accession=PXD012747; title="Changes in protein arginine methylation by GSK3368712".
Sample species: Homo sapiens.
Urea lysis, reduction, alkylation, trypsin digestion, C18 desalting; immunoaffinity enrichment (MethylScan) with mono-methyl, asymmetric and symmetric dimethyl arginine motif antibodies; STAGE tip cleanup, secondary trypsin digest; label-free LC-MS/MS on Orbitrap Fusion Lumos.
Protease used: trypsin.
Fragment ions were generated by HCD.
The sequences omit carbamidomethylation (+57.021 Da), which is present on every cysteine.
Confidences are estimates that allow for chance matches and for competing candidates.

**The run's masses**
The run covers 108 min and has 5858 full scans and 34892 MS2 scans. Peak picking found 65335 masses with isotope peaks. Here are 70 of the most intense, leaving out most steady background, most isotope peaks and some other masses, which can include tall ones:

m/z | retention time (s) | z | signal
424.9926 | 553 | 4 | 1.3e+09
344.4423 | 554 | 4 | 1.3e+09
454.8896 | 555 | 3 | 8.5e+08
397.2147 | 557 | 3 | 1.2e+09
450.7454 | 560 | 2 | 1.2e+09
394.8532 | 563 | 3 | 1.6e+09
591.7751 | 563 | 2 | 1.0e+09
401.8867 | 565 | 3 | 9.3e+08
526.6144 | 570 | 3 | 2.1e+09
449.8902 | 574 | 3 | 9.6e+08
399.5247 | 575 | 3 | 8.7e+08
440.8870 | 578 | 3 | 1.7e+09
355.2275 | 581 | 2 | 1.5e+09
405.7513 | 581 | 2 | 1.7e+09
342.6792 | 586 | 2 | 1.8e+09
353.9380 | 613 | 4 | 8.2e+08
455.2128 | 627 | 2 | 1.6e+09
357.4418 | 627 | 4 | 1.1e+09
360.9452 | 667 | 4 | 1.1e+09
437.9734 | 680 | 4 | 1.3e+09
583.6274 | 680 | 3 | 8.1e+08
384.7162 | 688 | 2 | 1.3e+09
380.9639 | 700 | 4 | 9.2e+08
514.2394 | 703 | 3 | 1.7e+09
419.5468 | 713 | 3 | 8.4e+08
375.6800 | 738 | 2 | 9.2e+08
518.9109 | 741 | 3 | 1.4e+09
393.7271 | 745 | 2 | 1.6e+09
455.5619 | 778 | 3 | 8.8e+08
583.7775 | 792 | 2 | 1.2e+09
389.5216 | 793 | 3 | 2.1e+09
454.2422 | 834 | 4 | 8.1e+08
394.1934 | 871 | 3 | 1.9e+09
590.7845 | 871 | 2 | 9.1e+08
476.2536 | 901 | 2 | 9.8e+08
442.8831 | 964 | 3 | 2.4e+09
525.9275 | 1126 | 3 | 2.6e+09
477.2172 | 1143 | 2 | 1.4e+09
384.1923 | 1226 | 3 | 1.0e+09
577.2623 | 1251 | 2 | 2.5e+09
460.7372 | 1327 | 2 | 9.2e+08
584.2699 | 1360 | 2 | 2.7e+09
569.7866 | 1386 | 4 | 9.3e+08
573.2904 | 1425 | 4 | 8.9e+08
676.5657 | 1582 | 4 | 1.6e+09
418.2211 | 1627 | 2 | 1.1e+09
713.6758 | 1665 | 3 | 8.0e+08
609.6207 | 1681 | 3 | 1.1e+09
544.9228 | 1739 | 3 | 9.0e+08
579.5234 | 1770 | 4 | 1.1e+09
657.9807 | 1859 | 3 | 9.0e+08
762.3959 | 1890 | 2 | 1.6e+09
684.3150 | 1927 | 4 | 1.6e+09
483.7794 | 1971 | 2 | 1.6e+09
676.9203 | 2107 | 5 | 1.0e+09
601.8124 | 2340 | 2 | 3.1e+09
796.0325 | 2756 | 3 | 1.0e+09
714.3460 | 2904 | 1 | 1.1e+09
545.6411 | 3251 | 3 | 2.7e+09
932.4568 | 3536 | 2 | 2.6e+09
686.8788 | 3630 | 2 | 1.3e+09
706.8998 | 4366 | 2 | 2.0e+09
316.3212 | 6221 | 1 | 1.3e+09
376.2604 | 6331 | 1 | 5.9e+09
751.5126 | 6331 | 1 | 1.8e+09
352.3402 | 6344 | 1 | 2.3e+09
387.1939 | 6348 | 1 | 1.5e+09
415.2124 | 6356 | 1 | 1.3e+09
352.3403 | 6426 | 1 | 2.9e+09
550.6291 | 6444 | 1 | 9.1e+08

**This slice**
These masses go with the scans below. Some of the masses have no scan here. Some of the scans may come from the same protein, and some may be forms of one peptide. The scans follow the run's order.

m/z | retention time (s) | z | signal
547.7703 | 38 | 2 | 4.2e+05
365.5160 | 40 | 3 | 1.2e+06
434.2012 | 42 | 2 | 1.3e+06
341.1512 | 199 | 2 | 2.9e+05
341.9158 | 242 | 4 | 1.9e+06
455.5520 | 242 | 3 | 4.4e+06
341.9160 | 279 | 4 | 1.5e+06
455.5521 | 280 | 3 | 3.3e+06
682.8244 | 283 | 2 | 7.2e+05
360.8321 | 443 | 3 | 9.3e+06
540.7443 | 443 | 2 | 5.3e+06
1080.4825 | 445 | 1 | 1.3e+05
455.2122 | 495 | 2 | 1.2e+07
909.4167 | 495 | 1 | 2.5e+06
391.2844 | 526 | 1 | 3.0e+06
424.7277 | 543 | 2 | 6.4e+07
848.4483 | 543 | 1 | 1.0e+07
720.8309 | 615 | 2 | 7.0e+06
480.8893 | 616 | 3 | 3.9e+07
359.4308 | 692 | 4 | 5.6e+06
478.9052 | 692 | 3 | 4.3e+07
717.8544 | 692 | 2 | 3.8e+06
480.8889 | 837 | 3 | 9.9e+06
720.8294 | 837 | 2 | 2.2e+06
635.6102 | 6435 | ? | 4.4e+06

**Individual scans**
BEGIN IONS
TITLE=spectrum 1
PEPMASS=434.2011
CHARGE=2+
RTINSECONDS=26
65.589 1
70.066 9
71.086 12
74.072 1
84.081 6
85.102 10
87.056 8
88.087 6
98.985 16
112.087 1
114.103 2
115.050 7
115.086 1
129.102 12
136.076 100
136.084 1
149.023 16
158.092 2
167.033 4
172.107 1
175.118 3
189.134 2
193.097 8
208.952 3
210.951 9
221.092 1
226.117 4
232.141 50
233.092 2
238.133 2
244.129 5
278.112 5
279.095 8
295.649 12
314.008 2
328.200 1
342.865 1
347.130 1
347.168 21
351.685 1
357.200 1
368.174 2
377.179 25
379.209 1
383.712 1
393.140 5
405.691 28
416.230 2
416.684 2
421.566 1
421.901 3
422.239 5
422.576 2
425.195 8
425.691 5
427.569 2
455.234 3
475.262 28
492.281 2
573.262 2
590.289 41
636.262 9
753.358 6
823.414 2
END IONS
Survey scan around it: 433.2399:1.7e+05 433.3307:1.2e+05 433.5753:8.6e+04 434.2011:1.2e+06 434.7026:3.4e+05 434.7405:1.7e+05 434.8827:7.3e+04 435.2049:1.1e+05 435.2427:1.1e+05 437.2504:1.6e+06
Putative peptide: GGYDKDGR (secure)
Source protein: TATA-binding protein-associated factor 2N (TAF15, Q92804)
Interpreted peaks: 84.081 immonium K-NH3 | 87.056 a2 | 112.087 immonium R-NH3 | 115.050 b2 | 136.076 immonium Y | 158.092 y1-NH3 | 175.118 y1 | 193.097 int GY-CO | 221.092 int GY | 232.141 y2 | 238.133 y4²⁺ | 244.129 int DK | 278.112 b3 | 279.095 int YD | 295.649 y5²⁺ | 347.168 y3 | 368.174 y6-H2O²⁺ | 377.179 y6²⁺ | 393.140 b4 | 405.691 y7²⁺ | 425.195 precursor-H2O²⁺ | 425.691 precursor-NH3²⁺ | 475.262 y4 | 573.262 y5-NH3 | 590.289 y5 | 636.262 b6 | 753.358 y6

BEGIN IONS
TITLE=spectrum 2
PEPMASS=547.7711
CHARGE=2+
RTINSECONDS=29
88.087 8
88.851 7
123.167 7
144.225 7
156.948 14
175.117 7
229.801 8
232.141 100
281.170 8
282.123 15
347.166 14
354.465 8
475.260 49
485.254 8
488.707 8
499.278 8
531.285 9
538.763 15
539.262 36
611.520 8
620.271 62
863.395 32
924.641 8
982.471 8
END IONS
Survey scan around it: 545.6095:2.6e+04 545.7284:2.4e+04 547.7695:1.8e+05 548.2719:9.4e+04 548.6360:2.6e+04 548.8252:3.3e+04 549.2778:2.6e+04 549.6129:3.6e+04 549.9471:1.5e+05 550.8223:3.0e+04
Relative to scan 1, the neutral mass is about 227.14 Da heavier. Shared peaks include scan 1's y1, y2, y3 and y4. Moved by the same mass: that scan's b4 to 620.271 (b6 here), b6 to 863.395 (b8 here).
Putative peptide: GR[Methyl]GGYDKDGR (probable)
Source protein: TATA-binding protein-associated factor 2N (TAF15, Q92804)
Interpreted peaks: 175.117 y1 | 232.141 y2 | 347.166 y3 | 475.260 y4 | 538.763 precursor-H2O²⁺ | 539.262 precursor-NH3²⁺ | 620.271 b6 | 863.395 b8

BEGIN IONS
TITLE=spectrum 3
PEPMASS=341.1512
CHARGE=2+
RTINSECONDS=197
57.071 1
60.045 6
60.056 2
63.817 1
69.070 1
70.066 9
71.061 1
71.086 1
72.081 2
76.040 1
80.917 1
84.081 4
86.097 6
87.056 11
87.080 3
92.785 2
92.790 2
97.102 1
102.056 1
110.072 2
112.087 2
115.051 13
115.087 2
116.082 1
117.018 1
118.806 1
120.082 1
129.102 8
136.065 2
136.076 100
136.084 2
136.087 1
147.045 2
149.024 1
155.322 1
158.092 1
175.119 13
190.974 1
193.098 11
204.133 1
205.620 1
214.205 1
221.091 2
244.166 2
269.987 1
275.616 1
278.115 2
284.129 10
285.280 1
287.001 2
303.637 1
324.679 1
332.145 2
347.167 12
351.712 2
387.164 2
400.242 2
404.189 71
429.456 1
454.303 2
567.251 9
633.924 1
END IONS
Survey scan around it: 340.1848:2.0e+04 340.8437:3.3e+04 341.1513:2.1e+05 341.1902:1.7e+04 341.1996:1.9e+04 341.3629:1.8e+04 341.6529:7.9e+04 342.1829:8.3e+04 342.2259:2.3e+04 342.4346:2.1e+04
Putative peptide: GGYGGDR (favoured)
Source protein: TATA-binding protein-associated factor 2N (TAF15, Q92804), if the peptide is right
Interpreted peaks: 87.056 a2 | 112.087 immonium R-NH3 | 115.051 b2 | 136.076 immonium Y | 158.092 y1-NH3 | 175.119 y1 | 193.098 int GY-CO | 221.091 int GY | 275.616 y5-NH3²⁺ | 278.115 b3 | 284.129 y5²⁺ | 303.637 y6-H2O²⁺ | 332.145 precursor-H2O²⁺ | 347.167 y3 | 387.164 y4-NH3 | 404.189 y4 | 567.251 y5

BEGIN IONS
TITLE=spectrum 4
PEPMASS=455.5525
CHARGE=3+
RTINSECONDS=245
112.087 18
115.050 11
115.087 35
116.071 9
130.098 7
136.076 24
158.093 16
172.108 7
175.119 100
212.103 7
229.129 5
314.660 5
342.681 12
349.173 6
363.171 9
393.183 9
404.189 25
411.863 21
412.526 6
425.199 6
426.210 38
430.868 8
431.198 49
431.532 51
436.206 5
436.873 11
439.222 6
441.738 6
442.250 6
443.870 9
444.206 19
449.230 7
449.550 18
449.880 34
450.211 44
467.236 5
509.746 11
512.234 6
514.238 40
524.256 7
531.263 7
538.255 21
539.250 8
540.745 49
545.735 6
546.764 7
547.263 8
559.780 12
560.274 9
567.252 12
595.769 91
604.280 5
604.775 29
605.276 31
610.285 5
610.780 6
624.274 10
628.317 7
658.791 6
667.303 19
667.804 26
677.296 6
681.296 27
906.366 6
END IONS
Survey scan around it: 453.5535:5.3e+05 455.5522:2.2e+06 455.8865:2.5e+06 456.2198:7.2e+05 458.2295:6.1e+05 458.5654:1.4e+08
Putative peptide: GGR[Methyl]GGDR[Methyl]GGYGGDR (probable)
Source protein: TATA-binding protein-associated factor 2N (TAF15, Q92804)
Interpreted peaks: 112.087 immonium R-NH3 | 115.050 b2 | 136.076 immonium Y | 158.093 y1-NH3 | 175.119 y1 | 342.681 b7²⁺ | 404.189 y4 | 426.210 y8²⁺ | 449.550 precursor-H2O³⁺ | 449.880 precursor-NH3³⁺ | 450.211 precursor-NH3³⁺ M+1 | 509.746 b11²⁺ | 512.234 y10²⁺ | 514.238 b6 | 538.255 b12²⁺ | 540.745 y11²⁺ | 567.252 y5 | 595.769 b13²⁺ | 624.274 y6 | 681.296 y7

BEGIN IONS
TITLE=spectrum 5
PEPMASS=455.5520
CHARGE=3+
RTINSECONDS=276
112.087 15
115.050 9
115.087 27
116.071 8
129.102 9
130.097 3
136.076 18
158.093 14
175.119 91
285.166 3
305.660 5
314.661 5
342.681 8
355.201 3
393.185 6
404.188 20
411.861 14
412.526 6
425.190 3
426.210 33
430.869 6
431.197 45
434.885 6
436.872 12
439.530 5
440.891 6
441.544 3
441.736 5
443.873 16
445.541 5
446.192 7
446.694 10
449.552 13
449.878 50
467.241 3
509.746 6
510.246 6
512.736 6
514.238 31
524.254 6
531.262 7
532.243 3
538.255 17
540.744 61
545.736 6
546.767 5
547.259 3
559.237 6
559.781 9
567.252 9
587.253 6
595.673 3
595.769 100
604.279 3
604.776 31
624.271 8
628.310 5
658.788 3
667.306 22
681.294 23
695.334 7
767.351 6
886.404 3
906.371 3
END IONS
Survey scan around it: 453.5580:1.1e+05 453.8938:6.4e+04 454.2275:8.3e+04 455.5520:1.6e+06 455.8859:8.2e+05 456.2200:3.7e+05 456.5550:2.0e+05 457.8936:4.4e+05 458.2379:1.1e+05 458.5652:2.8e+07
Same precursor as scan 4. The peaks in common include scan 4's b13²⁺, y1, y4, y5, y6, y7, y8²⁺ and y11²⁺.
Putative peptide: GGR[Methyl]GGDR[Methyl]GGYGGDR (probable)
Source protein: TATA-binding protein-associated factor 2N (TAF15, Q92804)
Interpreted peaks: 112.087 immonium R-NH3 | 115.050 b2 | 136.076 immonium Y | 158.093 y1-NH3 | 175.119 y1 | 285.166 b3 | 342.681 b7²⁺ | 404.188 y4 | 426.210 y8²⁺ | 449.552 precursor-H2O³⁺ | 449.878 precursor-NH3³⁺ | 509.746 b11²⁺ | 510.246 b11²⁺ M+1 | 514.238 b6 | 538.255 b12²⁺ | 540.744 y11²⁺ | 567.252 y5 | 587.253 b13-NH3²⁺ | 595.769 b13²⁺ | 624.271 y6 | 681.294 y7

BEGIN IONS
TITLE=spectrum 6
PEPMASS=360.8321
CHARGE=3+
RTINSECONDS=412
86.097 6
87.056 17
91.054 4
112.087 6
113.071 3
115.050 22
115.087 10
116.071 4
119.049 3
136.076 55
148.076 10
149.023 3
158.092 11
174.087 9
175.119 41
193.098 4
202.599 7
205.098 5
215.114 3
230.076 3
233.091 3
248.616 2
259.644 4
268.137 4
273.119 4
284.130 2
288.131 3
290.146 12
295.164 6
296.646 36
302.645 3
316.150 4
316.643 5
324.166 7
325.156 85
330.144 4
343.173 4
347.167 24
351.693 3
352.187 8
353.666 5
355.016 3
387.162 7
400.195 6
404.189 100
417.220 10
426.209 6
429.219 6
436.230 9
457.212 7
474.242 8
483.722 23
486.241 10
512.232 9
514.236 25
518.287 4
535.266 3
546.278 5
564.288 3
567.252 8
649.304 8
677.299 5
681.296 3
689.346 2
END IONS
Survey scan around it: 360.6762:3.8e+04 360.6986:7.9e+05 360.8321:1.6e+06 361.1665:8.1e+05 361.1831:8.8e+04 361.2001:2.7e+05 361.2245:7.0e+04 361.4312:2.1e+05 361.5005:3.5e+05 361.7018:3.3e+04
Compared with scan 5, the neutral mass is about 284.16 Da lighter. Shared peaks include scan 5's b2, y1, y4, y5, y7 and y8²⁺. Moved by the same mass: scan 5's b6 to 230.076 (b3 here).
Putative peptide: GGDR[Methyl]GGYGGDR (secure)
Source protein: TATA-binding protein-associated factor 2N (TAF15, Q92804)
Interpreted peaks: 87.056 a2 | 112.087 immonium R-NH3 | 115.050 b2 | 136.076 immonium Y | 158.092 y1-NH3 | 174.087 y3²⁺ | 175.119 y1 | 202.599 y4²⁺ | 230.076 b3 | 248.616 b6-H2O²⁺ | 273.119 y2-NH3 | 284.130 y5²⁺ | 290.146 y2 | 330.144 y3-NH3 | 343.173 int GDR[Methyl] | 347.167 y3 | 387.162 y4-NH3 | 400.195 b4 | 404.189 y4 | 426.209 y8²⁺ | 429.219 a5 | 457.212 b5 | 483.722 y9²⁺ | 486.241 a6 | 512.232 y10²⁺ | 514.236 b6 | 567.252 y5 | 649.304 a7 | 677.299 b7 | 681.296 y7

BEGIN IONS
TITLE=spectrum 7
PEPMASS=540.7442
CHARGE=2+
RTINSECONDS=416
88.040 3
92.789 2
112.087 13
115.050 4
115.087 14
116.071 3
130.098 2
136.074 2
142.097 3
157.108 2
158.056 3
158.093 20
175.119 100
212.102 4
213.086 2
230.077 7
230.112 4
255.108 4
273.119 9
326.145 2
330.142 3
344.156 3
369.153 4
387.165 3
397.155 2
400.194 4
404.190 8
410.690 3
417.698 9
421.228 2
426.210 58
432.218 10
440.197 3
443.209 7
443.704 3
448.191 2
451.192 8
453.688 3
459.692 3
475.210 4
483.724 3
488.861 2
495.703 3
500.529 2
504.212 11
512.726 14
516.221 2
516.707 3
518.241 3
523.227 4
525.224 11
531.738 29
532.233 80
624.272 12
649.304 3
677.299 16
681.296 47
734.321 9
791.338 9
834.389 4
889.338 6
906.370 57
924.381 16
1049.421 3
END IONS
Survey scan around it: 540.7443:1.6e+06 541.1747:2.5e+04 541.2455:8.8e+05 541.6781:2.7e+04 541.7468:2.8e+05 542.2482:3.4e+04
The same neutral mass as scan 6, at another charge and at about the same time. Recurring here: scan 6's b3, b4, b7, y1, y4, y7, y8²⁺ and y9²⁺.
Putative peptide: GGDR[Methyl]GGYGGDR (secure)
Source protein: TATA-binding protein-associated factor 2N (TAF15, Q92804)
Interpreted peaks: 88.040 immonium D | 112.087 immonium R-NH3 | 115.050 b2 | 136.074 immonium Y | 157.108 y1-H2O | 158.093 y1-NH3 | 175.119 y1 | 230.077 b3 | 273.119 y2-NH3 | 330.142 y3-NH3 | 387.165 y4-NH3 | 400.194 b4 | 404.190 y4 | 417.698 y8-NH3²⁺ | 426.210 y8²⁺ | 453.688 b10²⁺ | 475.210 y9-NH3²⁺ | 483.724 y9²⁺ | 531.738 precursor-H2O²⁺ | 532.233 precursor-NH3²⁺ | 624.272 y6 | 649.304 a7 | 677.299 b7 | 681.296 y7 | 734.321 b8 | 791.338 b9 | 834.389 y8-NH3 | 889.338 b10-NH3 | 906.370 b10

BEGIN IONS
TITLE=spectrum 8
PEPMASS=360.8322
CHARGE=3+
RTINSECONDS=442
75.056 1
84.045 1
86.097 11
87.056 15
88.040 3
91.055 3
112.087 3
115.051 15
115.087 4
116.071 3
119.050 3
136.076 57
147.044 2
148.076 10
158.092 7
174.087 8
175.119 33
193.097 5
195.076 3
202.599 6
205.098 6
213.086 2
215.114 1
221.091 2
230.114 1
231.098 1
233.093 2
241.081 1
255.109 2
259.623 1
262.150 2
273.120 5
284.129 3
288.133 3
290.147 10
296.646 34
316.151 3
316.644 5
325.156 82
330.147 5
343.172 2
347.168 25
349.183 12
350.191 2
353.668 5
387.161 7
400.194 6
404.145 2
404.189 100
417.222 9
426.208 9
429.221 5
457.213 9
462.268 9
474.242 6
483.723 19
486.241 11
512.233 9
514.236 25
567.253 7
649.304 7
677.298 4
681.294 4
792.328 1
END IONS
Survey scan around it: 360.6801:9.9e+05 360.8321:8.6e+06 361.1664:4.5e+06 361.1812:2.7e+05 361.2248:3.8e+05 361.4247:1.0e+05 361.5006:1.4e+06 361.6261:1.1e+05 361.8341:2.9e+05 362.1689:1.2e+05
Same precursor as scan 6. Recurring here: scan 6's y4, y4²⁺, y5, y5²⁺, y7, y8²⁺, y9²⁺ and y10²⁺.
Putative peptide: GGDR[Methyl]GGYGGDR (secure)
Source protein: TATA-binding protein-associated factor 2N (TAF15, Q92804)
Interpreted peaks: 87.056 a2 | 88.040 immonium D | 112.087 immonium R-NH3 | 115.051 b2 | 136.076 immonium Y | 158.092 y1-NH3 | 174.087 y3²⁺ | 175.119 y1 | 193.097 int GY-CO | 202.599 y4²⁺ | 221.091 int GY | 273.120 y2-NH3 | 284.129 y5²⁺ | 290.147 y2 | 330.147 b7-H2O²⁺ | 343.172 int GDR[Methyl] | 347.168 y3 | 387.161 y4-NH3 | 400.194 b4 | 404.189 y4 | 426.208 y8²⁺ | 429.221 a5 | 457.213 b5 | 483.723 y9²⁺ | 486.241 a6 | 512.233 y10²⁺ | 514.236 b6 | 567.253 y5 | 649.304 a7 | 677.298 b7 | 681.294 y7

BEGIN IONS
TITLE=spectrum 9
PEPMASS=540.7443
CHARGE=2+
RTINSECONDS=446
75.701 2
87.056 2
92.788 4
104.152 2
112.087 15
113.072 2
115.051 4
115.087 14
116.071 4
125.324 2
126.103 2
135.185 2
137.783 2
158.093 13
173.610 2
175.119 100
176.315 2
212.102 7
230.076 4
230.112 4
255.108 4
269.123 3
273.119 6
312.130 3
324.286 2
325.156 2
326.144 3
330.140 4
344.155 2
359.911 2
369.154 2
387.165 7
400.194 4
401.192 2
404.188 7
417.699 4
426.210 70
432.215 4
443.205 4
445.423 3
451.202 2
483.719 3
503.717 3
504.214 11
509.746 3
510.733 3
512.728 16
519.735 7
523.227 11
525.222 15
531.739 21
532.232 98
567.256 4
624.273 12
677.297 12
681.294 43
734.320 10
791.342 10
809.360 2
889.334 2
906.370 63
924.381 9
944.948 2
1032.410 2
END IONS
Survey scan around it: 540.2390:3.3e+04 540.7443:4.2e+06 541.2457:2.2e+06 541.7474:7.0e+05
The same precursor as scan 7. Shared peaks include that scan's b9, b10, y1, y4, y6, y7, y8²⁺ and y9²⁺.
Putative peptide: GGDR[Methyl]GGYGGDR (secure)
Source protein: TATA-binding protein-associated factor 2N (TAF15, Q92804)
Interpreted peaks: 87.056 a2 | 112.087 immonium R-NH3 | 115.051 b2 | 158.093 y1-NH3 | 175.119 y1 | 230.076 b3 | 273.119 y2-NH3 | 330.140 y3-NH3 | 387.165 y4-NH3 | 400.194 b4 | 404.188 y4 | 417.699 y8-NH3²⁺ | 426.210 y8²⁺ | 483.719 y9²⁺ | 503.717 y10-NH3²⁺ | 531.739 precursor-H2O²⁺ | 532.232 precursor-NH3²⁺ | 567.256 y5 | 624.273 y6 | 677.297 b7 | 681.294 y7 | 734.320 b8 | 791.342 b9 | 889.334 b10-NH3 | 906.370 b10

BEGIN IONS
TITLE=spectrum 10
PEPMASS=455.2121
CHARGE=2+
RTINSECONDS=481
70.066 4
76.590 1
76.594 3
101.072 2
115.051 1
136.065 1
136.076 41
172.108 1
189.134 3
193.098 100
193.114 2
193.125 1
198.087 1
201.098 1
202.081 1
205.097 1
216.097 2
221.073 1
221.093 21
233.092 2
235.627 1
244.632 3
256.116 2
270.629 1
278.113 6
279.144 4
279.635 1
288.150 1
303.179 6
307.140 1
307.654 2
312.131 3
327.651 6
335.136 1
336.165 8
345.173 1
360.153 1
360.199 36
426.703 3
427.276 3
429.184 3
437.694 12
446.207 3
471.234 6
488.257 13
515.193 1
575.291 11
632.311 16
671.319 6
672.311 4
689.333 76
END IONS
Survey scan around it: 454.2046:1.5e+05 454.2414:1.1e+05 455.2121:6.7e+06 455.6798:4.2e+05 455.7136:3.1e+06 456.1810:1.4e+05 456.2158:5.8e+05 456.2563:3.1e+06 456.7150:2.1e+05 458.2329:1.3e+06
Putative peptide: GYGGSQGGGR[Methyl] (secure)
Source protein: TATA-binding protein-associated factor 2N (TAF15, Q92804)
Interpreted peaks: 101.072 immonium Q | 115.051 int GG | 136.076 immonium Y | 172.108 y1-NH3 | 189.134 y1 | 193.098 a2 | 198.087 int SQ-H2O | 202.081 int GGS | 216.097 int SQ | 221.093 b2 | 244.632 y5²⁺ | 278.113 b3 | 279.144 y6-H2O²⁺ | 279.635 y6-NH3²⁺ | 288.150 y6²⁺ | 303.179 y3 | 307.140 a4 | 307.654 y7-H2O²⁺ | 335.136 b4 | 336.165 y8-H2O²⁺ | 345.173 y8²⁺ | 360.199 y4 | 426.703 y9²⁺ | 446.207 precursor-H2O²⁺ | 471.234 y5-NH3 | 488.257 y5 | 575.291 y6 | 632.311 y7 | 671.319 y8-H2O | 672.311 y8-NH3 | 689.333 y8

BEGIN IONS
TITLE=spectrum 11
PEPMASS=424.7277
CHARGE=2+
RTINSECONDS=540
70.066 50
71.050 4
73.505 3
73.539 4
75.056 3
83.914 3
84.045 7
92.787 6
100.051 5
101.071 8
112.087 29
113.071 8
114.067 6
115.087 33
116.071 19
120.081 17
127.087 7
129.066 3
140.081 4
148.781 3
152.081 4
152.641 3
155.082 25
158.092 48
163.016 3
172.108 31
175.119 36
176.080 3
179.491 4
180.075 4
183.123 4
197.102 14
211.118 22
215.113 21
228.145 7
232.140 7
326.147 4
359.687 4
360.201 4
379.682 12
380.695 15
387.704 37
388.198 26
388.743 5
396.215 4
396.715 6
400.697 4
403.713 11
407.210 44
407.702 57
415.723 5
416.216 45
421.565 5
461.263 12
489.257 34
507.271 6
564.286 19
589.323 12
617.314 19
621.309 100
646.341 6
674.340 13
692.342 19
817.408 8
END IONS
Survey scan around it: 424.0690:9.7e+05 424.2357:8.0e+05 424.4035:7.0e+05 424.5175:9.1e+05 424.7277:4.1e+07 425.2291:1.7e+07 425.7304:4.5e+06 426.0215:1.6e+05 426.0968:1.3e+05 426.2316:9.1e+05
Putative peptide: GR[Methyl]GGFQGR (secure)
Source protein: TATA-binding protein-associated factor 2N (TAF15, Q92804) (or a close relative)
Interpreted peaks: 84.045 immonium Q-NH3 | 101.071 immonium Q | 112.087 immonium R-NH3 | 120.081 immonium F | 158.092 y1-NH3 | 175.119 y1 | 211.118 b2-NH3 | 215.113 y2-NH3 | 228.145 b2 | 232.140 y2 | 360.201 y3 | 387.704 y7-NH3²⁺ | 396.215 y7²⁺ | 415.723 precursor-H2O²⁺ | 416.216 precursor-NH3²⁺ | 461.263 a5 | 489.257 b5 | 507.271 y4 | 564.286 y5 | 589.323 a6 | 617.314 b6 | 621.309 y6 | 646.341 a7 | 674.340 b7

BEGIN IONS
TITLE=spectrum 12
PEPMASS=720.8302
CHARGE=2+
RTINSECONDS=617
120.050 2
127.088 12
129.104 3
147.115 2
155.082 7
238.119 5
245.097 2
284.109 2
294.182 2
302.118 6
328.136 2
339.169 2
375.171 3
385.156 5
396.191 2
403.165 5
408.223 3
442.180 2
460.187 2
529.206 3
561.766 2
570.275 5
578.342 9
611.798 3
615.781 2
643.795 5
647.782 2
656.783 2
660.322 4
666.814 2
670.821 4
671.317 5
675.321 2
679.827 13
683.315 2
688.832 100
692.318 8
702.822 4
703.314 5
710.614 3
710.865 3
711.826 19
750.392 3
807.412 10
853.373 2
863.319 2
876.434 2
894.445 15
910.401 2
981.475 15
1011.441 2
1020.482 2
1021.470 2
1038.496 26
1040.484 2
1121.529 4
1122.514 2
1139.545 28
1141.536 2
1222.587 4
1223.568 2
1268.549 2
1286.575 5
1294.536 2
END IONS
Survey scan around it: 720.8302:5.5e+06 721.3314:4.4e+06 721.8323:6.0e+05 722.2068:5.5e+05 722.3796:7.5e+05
Putative peptide: GPM[Oxidation]TGSSGGDR[Methyl]GGFK (secure)
Source protein: TATA-binding protein-associated factor 2N (TAF15, Q92804)
Interpreted peaks: 127.088 a2 | 147.115 y1 | 155.082 b2 | 238.119 b3-CH4SO | 245.097 int PM[Oxidation] | 284.109 b3-H2O | 294.182 y2 | 302.118 b3 | 339.169 b4-CH4SO | 375.171 a4 | 385.156 b4-H2O | 396.191 b5-CH4SO | 403.165 b4 | 408.223 y4 | 442.180 b5-H2O | 460.187 b5 | 529.206 b6-H2O | 561.766 y12-NH3²⁺ | 570.275 y12²⁺ | 578.342 y5 | 611.798 y13-CH4SO²⁺ | 643.795 y13²⁺ | 647.782 b14²⁺ | 660.322 y14-CH4SO²⁺ | 683.315 y14-H2O²⁺ | 688.832 precursor-CH4SO²⁺ | 692.318 y14²⁺ | 711.826 precursor-H2O²⁺ | 750.392 y7 | 807.412 y8 | 863.319 b10 | 876.434 y9-H2O | 894.445 y9 | 981.475 y10 | 1020.482 y11-H2O | 1021.470 y11-NH3 | 1038.496 y11 | 1121.529 y12-H2O | 1122.514 y12-NH3 | 1139.545 y12 | 1222.587 y13-CH4SO | 1286.575 y13

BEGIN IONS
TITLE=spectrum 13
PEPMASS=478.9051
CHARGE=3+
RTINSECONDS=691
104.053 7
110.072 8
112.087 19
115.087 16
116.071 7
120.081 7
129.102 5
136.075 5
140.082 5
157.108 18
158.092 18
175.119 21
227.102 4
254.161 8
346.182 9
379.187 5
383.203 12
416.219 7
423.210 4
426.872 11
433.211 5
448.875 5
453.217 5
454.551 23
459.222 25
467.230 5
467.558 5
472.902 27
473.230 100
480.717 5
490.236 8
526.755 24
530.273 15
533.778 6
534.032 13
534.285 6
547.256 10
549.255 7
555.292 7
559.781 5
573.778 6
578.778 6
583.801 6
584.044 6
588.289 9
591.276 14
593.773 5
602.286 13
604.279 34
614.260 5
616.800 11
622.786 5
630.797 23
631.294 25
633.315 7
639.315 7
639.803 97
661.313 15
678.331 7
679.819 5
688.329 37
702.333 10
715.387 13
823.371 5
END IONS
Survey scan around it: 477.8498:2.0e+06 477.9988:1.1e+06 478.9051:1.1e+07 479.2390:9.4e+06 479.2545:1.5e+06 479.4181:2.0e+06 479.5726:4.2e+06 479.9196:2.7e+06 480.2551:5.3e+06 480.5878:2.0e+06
Putative peptide: RPEFMR[Methyl]GGGSGGGR (secure)
Source protein: TATA-binding protein-associated factor 2N (TAF15, Q92804)
Interpreted peaks: 104.053 immonium M | 112.087 immonium R-NH3 | 120.081 immonium F | 157.108 y1-H2O | 158.092 y1-NH3 | 175.119 y1 | 227.102 int PE | 254.161 b2 | 346.182 y4 | 379.187 y9-NH3²⁺ | 383.203 b3 | 416.219 b6²⁺ | 426.872 y13³⁺ | 433.211 y5 | 453.217 y10²⁺ | 472.902 precursor-H2O³⁺ | 473.230 precursor-NH3³⁺ | 490.236 y6 | 526.755 y11²⁺ | 530.273 b4 | 547.256 y7 | 573.778 b11²⁺ | 591.276 y12²⁺ | 593.773 b12-NH3²⁺ | 602.286 b12²⁺ | 604.279 y8 | 630.797 b13²⁺ | 631.294 y13-NH3²⁺ | 633.315 a5 | 639.803 y13²⁺ | 661.313 b5

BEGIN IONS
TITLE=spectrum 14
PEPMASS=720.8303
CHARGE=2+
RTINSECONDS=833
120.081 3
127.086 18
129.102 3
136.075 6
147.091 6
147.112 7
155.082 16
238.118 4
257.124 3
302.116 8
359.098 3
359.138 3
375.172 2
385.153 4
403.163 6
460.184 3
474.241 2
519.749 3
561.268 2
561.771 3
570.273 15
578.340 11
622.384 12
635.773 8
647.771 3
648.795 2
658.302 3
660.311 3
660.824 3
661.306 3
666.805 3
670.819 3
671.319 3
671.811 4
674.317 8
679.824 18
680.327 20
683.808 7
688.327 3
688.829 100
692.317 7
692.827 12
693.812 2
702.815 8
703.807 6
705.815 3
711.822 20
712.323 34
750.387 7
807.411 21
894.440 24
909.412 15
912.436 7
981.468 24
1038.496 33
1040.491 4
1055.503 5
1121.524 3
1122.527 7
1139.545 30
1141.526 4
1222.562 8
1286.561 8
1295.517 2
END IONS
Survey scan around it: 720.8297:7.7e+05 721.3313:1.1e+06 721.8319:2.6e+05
Same precursor as scan 12, but 4 min later. The peaks in common include scan 12's y7, y8, y9, y10, y11, y12, y12²⁺ and y14²⁺.
Putative peptide: GPM[Oxidation]TGSSGGDR[Methyl]GGFK (secure)
Source protein: TATA-binding protein-associated factor 2N (TAF15, Q92804)
Interpreted peaks: 120.081 immonium F | 127.086 a2 | 129.102 y1-H2O | 147.112 y1 | 155.082 b2 | 238.118 b3-CH4SO | 302.116 b3 | 385.153 b4-H2O | 403.163 b4 | 460.184 b5 | 519.749 y11²⁺ | 561.268 y12-H2O²⁺ | 561.771 y12-H2O²⁺ M+1 | 570.273 y12²⁺ | 578.340 y5 | 647.771 b14²⁺ | 683.808 y14-NH3²⁺ | 688.829 precursor-CH4SO²⁺ | 692.317 y14²⁺ | 711.822 precursor-H2O²⁺ | 712.323 precursor-H2O²⁺ M+1 | 750.387 y7 | 807.411 y8 | 894.440 y9 | 981.468 y10 | 1038.496 y11 | 1121.524 y12-H2O | 1139.545 y12

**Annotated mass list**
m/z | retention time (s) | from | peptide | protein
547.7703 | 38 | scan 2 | GR[Methyl]GGYDKDGR | TAF15
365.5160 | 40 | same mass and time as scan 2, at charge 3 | GR[Methyl]GGYDKDGR | TAF15
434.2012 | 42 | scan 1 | GGYDKDGR | TAF15
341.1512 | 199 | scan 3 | GGYGGDR (uncertain) | TAF15, if the peptide is right
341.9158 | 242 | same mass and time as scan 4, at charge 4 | GGR[Methyl]GGDR[Methyl]GGYGGDR | TAF15
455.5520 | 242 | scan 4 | GGR[Methyl]GGDR[Methyl]GGYGGDR | TAF15
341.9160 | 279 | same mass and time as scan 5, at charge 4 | GGR[Methyl]GGDR[Methyl]GGYGGDR | TAF15
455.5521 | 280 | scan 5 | GGR[Methyl]GGDR[Methyl]GGYGGDR | TAF15
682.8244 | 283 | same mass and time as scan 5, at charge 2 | GGR[Methyl]GGDR[Methyl]GGYGGDR | TAF15
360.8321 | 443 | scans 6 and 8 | GGDR[Methyl]GGYGGDR | TAF15
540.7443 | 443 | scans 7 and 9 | GGDR[Methyl]GGYGGDR | TAF15
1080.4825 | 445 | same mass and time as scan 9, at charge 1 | GGDR[Methyl]GGYGGDR | TAF15
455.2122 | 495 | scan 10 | GYGGSQGGGR[Methyl] | TAF15
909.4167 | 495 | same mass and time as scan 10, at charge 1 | GYGGSQGGGR[Methyl] | TAF15
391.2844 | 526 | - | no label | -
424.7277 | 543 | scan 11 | GR[Methyl]GGFQGR | TAF15 (or a close relative)
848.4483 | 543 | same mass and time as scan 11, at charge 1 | GR[Methyl]GGFQGR | TAF15 (or a close relative)
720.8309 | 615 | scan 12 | GPM[Oxidation]TGSSGGDR[Methyl]GGFK | TAF15
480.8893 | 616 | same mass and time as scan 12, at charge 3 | GPM[Oxidation]TGSSGGDR[Methyl]GGFK | TAF15
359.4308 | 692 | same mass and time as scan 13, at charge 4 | RPEFMR[Methyl]GGGSGGGR | TAF15
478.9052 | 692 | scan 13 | RPEFMR[Methyl]GGGSGGGR | TAF15
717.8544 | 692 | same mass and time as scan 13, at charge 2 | RPEFMR[Methyl]GGGSGGGR | TAF15
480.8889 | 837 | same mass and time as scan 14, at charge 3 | GPM[Oxidation]TGSSGGDR[Methyl]GGFK | TAF15
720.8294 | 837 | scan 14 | GPM[Oxidation]TGSSGGDR[Methyl]GGFK | TAF15
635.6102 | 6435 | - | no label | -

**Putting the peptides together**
- Scans 1, 2, 4, 5, 6, 7, 8, 9, 10, 11, 12, 13 and 14: 8 peptides of TATA-binding protein-associated factor 2N (TAF15, Q92804). These scans cover residues 176-210, 321-334, 342-349 and 409-422 of its 592 residues. 1 of the peptides could also come from a close relative. Scan 3 may belong here too.